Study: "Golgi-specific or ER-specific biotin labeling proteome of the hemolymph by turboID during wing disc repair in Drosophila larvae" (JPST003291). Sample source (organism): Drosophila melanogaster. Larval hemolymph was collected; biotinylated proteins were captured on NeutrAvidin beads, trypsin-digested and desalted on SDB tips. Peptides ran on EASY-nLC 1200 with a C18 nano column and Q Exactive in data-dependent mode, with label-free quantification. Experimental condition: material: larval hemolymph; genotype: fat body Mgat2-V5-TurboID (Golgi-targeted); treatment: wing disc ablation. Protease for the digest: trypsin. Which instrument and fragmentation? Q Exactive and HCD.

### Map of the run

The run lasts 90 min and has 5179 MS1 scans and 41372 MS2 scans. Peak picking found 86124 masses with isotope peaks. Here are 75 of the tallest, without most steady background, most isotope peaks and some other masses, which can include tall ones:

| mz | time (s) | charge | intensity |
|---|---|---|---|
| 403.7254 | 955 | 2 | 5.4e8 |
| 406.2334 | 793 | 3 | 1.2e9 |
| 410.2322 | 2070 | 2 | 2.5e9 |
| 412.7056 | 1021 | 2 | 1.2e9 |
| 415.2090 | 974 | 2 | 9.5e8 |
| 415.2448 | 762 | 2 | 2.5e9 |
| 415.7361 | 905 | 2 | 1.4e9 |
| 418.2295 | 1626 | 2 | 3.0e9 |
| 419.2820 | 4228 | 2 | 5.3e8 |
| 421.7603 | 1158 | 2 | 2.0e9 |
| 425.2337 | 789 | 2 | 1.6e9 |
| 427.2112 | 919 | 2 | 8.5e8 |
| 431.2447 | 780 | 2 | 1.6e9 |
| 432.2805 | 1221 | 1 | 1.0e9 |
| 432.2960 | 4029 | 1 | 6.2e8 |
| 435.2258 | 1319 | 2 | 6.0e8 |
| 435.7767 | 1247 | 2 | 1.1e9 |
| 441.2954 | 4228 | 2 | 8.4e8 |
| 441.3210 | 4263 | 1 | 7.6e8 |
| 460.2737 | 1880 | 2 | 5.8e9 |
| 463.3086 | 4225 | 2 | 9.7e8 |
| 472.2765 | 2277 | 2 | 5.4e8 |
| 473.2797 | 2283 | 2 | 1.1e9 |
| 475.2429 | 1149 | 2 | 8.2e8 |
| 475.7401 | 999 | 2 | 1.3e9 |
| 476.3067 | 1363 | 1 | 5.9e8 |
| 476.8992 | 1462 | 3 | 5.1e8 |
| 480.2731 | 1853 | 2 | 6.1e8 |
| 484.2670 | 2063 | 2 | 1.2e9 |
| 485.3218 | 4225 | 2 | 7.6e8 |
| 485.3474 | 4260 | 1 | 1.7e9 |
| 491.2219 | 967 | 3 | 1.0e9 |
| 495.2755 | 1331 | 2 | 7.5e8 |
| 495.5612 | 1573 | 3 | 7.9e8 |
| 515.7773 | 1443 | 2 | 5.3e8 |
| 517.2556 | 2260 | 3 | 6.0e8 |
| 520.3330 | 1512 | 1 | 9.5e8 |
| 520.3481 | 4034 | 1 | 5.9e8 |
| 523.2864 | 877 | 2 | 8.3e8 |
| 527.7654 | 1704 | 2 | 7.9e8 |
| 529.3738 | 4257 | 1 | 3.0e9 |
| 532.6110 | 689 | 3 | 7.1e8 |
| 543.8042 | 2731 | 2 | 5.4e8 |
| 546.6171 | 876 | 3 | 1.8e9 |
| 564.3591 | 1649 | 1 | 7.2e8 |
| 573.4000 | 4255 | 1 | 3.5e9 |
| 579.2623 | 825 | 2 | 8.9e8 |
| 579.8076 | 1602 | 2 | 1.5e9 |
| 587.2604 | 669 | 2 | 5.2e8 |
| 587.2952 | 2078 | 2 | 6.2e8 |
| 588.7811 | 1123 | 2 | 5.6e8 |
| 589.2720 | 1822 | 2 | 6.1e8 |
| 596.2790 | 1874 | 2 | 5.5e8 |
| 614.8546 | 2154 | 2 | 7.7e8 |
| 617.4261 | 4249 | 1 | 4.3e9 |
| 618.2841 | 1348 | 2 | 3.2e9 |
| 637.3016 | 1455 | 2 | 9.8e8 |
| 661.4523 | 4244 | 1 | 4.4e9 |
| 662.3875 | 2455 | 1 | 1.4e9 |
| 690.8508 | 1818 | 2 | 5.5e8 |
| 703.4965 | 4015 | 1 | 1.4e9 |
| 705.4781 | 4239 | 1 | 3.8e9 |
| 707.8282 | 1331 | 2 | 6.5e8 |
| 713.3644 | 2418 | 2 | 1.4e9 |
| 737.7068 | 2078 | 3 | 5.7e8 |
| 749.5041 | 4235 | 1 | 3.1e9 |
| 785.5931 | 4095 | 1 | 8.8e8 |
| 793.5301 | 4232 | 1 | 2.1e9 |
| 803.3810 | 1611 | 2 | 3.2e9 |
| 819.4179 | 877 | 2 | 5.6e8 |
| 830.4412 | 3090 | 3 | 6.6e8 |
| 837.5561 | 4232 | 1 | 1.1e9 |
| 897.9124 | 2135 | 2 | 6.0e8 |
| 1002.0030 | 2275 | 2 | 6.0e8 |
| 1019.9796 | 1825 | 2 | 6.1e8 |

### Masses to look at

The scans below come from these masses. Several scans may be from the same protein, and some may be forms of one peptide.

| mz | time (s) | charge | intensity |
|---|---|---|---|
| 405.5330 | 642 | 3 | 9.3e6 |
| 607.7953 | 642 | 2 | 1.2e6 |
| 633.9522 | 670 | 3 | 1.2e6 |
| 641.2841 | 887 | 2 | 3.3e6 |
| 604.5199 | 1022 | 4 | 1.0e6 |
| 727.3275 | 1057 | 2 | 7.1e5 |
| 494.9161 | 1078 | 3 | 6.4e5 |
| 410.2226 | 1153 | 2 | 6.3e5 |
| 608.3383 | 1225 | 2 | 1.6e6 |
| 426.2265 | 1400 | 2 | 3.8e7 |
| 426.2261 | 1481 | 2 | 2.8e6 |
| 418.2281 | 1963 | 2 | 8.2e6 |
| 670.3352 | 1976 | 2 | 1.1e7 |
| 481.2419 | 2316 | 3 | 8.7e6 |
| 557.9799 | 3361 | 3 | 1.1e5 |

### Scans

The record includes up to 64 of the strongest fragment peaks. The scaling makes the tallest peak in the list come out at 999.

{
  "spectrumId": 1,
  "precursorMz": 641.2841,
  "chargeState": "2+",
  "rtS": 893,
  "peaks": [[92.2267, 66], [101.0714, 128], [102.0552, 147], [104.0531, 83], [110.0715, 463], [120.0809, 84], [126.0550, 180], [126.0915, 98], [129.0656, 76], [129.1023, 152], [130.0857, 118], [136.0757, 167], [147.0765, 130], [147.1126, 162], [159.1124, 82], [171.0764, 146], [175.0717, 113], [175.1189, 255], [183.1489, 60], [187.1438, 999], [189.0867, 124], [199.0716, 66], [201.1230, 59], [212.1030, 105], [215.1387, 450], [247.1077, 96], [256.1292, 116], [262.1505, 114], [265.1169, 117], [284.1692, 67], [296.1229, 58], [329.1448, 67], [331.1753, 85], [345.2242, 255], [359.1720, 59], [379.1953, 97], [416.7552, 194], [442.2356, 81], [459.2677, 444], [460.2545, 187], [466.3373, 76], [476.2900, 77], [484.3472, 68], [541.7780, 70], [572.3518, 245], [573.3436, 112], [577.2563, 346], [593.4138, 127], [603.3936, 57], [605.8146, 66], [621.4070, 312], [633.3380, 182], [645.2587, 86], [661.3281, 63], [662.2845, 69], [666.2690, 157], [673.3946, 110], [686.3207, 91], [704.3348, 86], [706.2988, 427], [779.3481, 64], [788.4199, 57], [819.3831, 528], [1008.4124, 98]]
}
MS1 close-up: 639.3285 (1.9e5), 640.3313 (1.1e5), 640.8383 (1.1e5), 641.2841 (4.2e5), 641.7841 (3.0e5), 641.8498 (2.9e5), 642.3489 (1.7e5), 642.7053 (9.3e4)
Ions assigned: none made
ID: unassigned

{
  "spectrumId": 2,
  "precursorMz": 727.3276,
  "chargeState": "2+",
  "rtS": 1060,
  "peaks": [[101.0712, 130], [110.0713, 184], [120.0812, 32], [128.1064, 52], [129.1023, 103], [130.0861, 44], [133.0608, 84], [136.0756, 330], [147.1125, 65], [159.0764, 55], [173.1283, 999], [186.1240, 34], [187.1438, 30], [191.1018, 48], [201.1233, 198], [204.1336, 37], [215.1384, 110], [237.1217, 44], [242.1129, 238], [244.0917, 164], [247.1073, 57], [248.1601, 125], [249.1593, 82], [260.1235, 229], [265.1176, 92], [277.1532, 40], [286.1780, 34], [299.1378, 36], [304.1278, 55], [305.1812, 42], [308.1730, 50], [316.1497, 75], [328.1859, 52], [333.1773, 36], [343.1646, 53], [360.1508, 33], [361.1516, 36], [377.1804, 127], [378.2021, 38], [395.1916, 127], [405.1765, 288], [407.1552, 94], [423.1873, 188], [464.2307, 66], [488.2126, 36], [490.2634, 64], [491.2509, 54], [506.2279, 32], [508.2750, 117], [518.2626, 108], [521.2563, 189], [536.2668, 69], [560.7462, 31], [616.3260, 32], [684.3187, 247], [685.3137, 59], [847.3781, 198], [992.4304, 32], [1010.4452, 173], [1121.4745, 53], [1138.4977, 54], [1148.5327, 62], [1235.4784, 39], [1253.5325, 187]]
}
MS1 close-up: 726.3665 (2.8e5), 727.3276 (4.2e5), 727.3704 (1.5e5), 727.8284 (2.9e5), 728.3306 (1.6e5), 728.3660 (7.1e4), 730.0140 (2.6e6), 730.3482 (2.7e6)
Ions assigned: 101.07: immonium Q, 129.10: y1-18, 130.09: y1-17, 136.08: immonium Y, 147.11: y1, 173.13: a2, 201.12: b2, 244.09: int(DQ), 248.16: y2, 316.15: b3, 407.16: int(DQY), 464.23: y4, 521.26: y5, 560.75: y9-18^2, 684.32: y6, 847.38: y7, 992.43: y8-18, 1010.45: y8, 1121.47: y9-17, 1138.50: y9, 1253.53: y10
ID: TVDQYYYGSETK
Estimated probability: 0.99
From: Alpha-mannosidase (LManII, Q8IPB7)

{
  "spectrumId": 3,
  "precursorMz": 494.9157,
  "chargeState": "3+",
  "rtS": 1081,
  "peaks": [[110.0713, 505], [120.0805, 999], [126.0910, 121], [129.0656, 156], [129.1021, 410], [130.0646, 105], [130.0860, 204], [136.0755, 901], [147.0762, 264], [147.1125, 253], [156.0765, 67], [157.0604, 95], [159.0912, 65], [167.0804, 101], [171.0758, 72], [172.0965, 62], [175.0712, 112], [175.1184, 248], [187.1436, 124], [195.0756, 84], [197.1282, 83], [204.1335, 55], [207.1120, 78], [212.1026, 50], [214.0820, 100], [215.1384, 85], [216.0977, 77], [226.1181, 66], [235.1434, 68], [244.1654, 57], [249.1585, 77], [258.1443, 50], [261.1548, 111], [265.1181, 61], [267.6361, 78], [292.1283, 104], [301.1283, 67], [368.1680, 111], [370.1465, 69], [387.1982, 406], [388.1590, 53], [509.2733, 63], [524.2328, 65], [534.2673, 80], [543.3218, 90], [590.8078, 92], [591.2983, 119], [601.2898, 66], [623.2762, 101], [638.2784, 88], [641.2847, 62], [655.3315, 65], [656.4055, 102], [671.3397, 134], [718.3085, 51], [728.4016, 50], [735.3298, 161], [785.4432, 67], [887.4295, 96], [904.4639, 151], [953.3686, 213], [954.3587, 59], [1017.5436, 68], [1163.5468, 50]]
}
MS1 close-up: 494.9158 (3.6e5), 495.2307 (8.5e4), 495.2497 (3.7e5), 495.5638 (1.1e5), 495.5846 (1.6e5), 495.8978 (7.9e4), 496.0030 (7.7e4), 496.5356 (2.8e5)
Ions assigned: 120.08: immonium F, 129.10: y1-18, 130.09: y1-17, 136.08: immonium Y, 147.08: a2, 147.11: y1, 157.06: b2-18, 175.07: b2, 214.08: b3-18, 216.10: int(SGA), 261.15: y2, 292.13: int(GAY), 509.27: y8^2, 590.81: y9^2, 601.29: y5, 887.43: y7-17, 904.46: y7, 1017.54: y8
ID: SSGAYIFRPNENK
Estimated probability: 0.99
From: Alpha-mannosidase (LManII, Q8IPB7)

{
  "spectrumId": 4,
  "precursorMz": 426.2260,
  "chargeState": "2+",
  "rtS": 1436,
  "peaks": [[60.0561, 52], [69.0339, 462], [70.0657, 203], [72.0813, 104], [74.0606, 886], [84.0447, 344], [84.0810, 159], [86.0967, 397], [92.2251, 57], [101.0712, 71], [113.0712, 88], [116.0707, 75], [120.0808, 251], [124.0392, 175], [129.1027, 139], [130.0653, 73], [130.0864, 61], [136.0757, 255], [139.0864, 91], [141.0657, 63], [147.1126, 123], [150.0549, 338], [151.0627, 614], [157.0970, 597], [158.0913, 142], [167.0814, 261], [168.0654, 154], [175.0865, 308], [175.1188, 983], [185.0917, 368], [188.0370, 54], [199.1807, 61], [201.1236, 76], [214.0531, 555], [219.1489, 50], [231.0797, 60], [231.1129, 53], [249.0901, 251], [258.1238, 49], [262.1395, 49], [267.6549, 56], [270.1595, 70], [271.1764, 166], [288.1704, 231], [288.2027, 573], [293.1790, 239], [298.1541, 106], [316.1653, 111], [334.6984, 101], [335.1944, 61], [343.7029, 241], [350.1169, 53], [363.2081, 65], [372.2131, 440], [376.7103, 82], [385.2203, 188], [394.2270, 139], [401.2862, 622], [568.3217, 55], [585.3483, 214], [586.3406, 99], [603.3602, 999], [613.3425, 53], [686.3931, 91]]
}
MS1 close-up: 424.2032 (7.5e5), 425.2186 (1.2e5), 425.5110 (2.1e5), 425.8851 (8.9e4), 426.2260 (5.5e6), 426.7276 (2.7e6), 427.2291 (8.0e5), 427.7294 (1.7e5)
Ions assigned: none made
ID: unknown

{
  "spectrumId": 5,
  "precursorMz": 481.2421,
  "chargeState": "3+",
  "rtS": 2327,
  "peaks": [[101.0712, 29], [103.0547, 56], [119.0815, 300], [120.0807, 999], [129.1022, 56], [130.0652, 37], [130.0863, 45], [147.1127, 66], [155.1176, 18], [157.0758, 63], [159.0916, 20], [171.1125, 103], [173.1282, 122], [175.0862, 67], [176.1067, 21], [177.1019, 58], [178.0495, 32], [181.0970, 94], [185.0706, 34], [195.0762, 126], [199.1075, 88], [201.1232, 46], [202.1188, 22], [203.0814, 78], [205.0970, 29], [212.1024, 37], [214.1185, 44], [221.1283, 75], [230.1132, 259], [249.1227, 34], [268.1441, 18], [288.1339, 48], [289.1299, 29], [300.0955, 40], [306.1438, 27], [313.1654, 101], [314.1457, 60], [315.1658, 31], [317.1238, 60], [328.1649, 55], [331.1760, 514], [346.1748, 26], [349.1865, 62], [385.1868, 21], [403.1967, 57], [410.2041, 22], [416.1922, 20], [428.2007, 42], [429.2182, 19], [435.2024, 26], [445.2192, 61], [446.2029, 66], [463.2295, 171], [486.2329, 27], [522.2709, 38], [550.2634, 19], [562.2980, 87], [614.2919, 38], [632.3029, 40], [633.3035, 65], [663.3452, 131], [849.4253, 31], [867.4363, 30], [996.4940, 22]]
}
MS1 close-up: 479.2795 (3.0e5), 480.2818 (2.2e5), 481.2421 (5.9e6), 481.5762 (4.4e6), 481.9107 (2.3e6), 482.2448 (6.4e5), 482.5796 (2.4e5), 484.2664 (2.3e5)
Ions assigned: none made
ID: no reliable match

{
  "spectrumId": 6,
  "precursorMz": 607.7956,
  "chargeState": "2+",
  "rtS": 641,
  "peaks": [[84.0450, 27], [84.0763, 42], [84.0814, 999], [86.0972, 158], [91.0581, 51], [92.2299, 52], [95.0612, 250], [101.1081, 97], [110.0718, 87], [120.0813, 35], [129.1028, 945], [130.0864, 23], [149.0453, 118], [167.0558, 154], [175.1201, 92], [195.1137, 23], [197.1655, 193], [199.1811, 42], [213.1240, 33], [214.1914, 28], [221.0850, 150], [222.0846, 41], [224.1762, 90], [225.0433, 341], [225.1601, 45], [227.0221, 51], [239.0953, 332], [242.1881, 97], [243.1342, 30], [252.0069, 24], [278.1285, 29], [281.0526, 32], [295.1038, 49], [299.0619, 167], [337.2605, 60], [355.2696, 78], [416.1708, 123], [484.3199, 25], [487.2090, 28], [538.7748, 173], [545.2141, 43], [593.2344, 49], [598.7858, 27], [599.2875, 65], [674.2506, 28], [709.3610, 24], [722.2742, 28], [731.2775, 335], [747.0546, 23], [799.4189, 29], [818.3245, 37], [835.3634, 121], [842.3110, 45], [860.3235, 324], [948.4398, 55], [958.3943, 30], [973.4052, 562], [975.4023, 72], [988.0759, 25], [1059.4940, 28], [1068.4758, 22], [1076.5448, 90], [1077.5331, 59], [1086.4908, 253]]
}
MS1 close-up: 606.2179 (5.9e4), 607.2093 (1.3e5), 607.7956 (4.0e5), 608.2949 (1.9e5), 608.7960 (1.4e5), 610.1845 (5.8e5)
Ions assigned: none made
ID: unassigned

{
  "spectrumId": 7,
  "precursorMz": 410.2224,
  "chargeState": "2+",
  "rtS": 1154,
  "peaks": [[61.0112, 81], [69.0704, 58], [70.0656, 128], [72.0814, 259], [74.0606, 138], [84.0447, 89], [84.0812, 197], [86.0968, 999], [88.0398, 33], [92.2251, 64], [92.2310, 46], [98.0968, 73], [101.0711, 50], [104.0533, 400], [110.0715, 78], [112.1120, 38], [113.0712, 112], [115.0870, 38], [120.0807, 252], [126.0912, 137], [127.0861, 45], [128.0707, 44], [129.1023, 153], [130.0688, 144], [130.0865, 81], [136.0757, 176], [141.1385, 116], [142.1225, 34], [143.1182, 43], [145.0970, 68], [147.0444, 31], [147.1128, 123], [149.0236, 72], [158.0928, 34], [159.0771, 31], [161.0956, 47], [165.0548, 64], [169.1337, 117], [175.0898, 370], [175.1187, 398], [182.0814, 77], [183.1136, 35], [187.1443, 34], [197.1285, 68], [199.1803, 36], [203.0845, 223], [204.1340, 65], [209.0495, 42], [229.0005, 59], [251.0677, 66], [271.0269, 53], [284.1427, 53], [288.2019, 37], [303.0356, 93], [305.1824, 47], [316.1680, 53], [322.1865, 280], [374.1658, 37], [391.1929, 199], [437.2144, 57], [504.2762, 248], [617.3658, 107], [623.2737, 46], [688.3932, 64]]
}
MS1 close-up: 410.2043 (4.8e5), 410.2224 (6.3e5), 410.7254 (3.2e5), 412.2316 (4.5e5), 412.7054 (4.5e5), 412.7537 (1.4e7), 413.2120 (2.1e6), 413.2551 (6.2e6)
Ions assigned: 74.06: immonium T, 86.10: immonium L/I, 88.04: immonium D, 104.05: immonium M, 158.09: y1-17, 175.09: a2, 175.12: y1, 203.08: b2, 316.17: b3, 374.17: y3-17, 391.19: y3, 504.28: y4, 617.37: y5, 688.39: y6
ID: MAILTDR
Estimated probability: 0.98
From: Alpha-mannosidase (LManII, Q8IPB7)

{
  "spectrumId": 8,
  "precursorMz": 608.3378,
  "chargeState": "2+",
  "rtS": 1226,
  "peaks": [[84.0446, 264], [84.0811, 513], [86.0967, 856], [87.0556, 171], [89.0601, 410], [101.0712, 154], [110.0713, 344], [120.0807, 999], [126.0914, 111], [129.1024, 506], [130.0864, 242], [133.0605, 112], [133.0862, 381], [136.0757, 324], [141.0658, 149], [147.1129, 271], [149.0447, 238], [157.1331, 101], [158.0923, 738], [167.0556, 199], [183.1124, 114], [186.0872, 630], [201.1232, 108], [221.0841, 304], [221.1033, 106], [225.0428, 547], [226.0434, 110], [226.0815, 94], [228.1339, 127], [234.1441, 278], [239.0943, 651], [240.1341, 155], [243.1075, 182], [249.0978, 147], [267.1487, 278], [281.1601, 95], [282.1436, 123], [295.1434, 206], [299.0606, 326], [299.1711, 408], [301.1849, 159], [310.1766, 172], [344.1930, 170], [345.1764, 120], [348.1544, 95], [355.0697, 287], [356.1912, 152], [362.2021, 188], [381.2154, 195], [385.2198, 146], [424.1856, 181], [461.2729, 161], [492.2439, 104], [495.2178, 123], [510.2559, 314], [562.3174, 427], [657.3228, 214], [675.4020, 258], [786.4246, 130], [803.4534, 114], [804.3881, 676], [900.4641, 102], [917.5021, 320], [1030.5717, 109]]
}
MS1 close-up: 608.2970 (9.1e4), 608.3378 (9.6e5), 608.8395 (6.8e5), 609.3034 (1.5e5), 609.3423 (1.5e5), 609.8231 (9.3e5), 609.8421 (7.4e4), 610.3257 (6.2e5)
Ions assigned: 84.04: immonium Q-17, 84.08: immonium K-17, 86.10: immonium L/I, 87.06: a1, 101.07: immonium Q, 129.10: y1-18, 130.09: y1-17, 147.11: y1, 158.09: a2, 186.09: b2, 234.14: y2, 281.16: b3-18, 282.14: b3-17, 299.17: b3, 344.19: y3-18, 345.18: y3-17, 356.19: int(LNQ), 362.20: y3, 461.27: y4, 562.32: y5, 675.40: y6, 786.42: y7-17, 803.45: y7, 917.50: y8
ID: NALNQLTVQSK
Estimated probability: 0.99
From: Alpha-mannosidase (LManII, Q8IPB7)

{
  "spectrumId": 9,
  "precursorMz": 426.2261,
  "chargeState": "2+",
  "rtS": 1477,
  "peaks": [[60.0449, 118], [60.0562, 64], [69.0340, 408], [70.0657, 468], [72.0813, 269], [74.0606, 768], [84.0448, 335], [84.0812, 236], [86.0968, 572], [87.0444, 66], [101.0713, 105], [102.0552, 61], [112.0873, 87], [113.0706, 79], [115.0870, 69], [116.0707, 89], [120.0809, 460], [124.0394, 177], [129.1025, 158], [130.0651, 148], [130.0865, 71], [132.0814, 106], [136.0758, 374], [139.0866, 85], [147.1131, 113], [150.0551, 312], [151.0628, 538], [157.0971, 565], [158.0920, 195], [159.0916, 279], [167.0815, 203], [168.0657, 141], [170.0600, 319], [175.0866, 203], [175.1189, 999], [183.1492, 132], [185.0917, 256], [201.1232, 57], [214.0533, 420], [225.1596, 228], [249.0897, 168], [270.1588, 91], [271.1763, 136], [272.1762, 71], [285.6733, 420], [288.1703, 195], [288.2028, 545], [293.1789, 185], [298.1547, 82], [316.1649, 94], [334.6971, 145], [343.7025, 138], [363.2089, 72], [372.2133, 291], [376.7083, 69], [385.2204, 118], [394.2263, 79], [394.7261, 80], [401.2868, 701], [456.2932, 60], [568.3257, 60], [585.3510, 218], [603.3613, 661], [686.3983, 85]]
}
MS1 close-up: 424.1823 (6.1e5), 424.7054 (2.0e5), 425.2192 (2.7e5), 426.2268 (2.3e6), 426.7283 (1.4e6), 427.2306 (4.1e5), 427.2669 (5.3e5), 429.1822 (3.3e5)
Ions assigned: none made
ID: unassigned

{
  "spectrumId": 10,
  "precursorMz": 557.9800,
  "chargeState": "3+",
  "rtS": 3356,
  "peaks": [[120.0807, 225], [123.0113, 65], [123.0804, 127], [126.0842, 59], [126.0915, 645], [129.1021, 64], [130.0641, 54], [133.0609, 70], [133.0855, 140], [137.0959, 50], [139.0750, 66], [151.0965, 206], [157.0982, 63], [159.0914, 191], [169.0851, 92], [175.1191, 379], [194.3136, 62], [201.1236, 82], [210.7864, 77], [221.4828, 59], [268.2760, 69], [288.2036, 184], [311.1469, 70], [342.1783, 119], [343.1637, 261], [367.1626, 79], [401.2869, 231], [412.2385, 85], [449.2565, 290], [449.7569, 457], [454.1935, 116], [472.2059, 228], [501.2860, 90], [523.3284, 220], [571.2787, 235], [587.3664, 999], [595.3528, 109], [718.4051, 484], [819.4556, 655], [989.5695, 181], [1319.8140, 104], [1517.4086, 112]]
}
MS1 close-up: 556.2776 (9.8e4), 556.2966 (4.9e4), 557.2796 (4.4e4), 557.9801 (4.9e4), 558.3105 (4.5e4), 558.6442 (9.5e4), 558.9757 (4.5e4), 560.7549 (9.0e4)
Ions assigned: none made
ID: unknown

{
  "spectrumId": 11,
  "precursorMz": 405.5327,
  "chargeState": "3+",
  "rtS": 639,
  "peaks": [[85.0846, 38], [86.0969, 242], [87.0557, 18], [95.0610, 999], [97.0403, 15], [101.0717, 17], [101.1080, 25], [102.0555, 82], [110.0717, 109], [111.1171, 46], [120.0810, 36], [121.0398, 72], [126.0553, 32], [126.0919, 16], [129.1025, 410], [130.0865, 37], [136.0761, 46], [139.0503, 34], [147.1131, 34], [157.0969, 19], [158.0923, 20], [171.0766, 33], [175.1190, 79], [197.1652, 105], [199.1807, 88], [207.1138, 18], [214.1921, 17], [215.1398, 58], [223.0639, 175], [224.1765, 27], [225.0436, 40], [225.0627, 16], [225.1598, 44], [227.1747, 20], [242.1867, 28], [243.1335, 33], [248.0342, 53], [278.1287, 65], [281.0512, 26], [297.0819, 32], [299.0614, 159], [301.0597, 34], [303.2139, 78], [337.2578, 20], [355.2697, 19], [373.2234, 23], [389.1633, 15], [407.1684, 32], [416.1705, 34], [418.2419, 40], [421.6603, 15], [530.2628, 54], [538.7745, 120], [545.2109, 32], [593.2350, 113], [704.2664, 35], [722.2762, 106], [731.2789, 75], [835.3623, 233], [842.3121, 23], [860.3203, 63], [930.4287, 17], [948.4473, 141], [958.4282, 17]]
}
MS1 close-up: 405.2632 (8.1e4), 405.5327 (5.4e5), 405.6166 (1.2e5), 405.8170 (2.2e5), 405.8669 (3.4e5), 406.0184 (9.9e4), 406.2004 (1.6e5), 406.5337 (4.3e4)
Ions assigned: none made
ID: no peptide assigned

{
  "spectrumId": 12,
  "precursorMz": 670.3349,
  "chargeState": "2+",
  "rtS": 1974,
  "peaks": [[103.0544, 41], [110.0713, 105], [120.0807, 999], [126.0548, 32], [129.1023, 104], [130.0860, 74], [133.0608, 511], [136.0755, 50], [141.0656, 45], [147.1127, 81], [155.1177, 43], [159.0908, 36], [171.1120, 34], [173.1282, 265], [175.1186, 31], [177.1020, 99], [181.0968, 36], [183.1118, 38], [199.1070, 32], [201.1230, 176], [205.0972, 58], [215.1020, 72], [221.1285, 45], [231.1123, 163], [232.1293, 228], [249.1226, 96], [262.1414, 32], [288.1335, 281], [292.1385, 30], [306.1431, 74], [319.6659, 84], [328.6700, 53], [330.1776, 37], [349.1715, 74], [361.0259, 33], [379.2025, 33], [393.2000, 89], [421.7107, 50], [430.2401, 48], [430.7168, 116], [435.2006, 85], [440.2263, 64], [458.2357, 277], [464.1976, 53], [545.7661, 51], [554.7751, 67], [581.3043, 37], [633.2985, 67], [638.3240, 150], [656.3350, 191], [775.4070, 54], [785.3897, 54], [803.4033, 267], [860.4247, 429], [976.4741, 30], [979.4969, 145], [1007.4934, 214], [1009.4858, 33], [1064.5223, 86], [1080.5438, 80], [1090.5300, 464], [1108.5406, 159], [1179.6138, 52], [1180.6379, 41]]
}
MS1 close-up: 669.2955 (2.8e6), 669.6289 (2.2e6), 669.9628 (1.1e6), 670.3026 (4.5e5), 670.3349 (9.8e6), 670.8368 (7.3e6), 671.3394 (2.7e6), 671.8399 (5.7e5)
Ions assigned: none made
ID: unknown

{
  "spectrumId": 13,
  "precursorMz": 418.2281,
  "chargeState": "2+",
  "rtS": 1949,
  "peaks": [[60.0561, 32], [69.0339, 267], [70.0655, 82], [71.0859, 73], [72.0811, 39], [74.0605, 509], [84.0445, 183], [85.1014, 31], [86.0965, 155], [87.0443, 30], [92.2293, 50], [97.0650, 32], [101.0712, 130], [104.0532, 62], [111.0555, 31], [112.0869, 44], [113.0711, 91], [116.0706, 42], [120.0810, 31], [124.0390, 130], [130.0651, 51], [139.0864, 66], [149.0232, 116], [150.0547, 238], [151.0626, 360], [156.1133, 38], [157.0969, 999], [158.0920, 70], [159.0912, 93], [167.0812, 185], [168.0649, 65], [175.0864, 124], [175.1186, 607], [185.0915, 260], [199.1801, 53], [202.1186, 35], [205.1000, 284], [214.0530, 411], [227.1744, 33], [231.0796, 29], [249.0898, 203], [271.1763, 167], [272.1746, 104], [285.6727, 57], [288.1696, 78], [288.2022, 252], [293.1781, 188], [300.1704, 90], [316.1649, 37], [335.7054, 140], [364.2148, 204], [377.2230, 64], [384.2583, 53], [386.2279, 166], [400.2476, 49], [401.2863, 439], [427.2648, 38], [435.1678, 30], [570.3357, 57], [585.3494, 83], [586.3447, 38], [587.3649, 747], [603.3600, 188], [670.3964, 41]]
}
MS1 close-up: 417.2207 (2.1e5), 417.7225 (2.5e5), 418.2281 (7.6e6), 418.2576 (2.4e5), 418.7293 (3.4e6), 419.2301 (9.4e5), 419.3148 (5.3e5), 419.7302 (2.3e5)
Ions assigned: none made
ID: none found

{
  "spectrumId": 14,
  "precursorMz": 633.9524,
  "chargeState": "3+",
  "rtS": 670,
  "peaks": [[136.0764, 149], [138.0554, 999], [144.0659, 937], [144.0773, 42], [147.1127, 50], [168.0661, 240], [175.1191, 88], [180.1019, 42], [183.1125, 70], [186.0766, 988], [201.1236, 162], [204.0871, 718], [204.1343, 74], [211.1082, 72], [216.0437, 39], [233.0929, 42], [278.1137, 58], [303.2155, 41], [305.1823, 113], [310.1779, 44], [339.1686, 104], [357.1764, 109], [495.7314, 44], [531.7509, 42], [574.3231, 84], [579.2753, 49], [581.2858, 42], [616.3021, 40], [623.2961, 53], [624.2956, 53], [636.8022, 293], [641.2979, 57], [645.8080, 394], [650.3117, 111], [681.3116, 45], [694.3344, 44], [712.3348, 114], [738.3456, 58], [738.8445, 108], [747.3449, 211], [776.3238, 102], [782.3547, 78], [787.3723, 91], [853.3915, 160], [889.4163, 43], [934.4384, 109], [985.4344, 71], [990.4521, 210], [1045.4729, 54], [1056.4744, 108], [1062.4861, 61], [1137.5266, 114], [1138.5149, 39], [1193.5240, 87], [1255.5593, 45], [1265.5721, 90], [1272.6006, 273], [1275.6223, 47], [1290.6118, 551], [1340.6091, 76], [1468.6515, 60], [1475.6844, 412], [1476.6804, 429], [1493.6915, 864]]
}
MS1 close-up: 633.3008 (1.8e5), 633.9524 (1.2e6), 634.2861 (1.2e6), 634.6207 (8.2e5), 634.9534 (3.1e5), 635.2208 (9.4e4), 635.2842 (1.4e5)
Ions assigned: 138.06: HexNAc fragment oxonium, 144.07: HexNAc fragment oxonium, 168.07: HexNAc-2H2O oxonium, 175.12: y1, 186.08: HexNAc-H2O oxonium, 201.12: a2, 204.09: HexNAc oxonium, 211.11: b2-18, 339.17: b3-18, 357.18: b3, 531.75: y9^2, 579.28: y5, 581.29: y10^2, 623.30: b5-18, 641.30: b5, 645.81: Y0^2, 650.31: y6, 694.33: b6-18, 712.33: b6, 747.34: Y1^2, 787.37: y7, 934.44: y8, 1045.47: y9-17, 1062.49: y9, 1290.61: Y0, 1493.69: Y1
ID: EVQFHATSSER + O-linked sugar of composition HexNAc3 (+609.238 Da) (site open)
Estimated probability: 0.90
From: Serine protease Hayan (Hayan, A8JUP7)

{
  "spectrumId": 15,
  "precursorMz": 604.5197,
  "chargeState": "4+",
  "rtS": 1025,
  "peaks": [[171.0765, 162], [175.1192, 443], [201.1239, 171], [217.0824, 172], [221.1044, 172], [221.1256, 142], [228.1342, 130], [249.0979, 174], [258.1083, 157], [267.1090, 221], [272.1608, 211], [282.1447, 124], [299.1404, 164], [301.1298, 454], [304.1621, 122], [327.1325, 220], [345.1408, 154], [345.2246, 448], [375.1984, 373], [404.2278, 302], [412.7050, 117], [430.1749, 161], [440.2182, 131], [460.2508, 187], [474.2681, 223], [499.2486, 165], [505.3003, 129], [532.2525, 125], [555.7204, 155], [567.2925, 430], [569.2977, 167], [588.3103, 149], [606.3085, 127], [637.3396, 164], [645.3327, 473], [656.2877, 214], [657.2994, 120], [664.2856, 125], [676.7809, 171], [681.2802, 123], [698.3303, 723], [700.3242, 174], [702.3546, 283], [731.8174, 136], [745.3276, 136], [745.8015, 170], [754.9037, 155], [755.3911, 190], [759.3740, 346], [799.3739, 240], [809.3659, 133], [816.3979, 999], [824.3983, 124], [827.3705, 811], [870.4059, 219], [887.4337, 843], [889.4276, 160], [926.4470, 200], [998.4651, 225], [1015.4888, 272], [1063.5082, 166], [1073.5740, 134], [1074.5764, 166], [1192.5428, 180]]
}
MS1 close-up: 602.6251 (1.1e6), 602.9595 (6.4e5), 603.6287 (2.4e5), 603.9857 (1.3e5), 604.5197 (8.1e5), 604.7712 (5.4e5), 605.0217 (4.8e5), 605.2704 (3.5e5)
Ions assigned: none made
ID: not identified

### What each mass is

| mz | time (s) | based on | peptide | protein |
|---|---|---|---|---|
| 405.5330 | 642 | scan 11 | unknown | - |
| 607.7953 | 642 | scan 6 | unknown | - |
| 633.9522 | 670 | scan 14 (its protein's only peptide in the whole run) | EVQFHATSSER + O-linked sugar of composition HexNAc3 (+609.238 Da) (site open) | Hayan (rests on one peptide) |
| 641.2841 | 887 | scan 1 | unknown | - |
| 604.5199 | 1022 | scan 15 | unknown | - |
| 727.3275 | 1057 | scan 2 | TVDQYYYGSETK | LManII |
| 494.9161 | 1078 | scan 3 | SSGAYIFRPNENK | LManII |
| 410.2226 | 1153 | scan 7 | MAILTDR | LManII |
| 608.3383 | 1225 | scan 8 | NALNQLTVQSK | LManII |
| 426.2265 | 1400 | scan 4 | unknown | - |
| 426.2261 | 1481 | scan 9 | unknown | - |
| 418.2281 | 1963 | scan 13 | unknown | - |
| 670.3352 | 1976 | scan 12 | unknown | - |
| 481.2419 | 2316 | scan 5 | unknown | - |
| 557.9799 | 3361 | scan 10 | unknown | - |

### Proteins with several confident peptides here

- Scans 2, 3, 7 and 8: 4 peptides of Alpha-mannosidase (LManII, Q8IPB7). These scans cover residues 64-75, 458-468, 652-664 and 787-793 of its 1080 residues.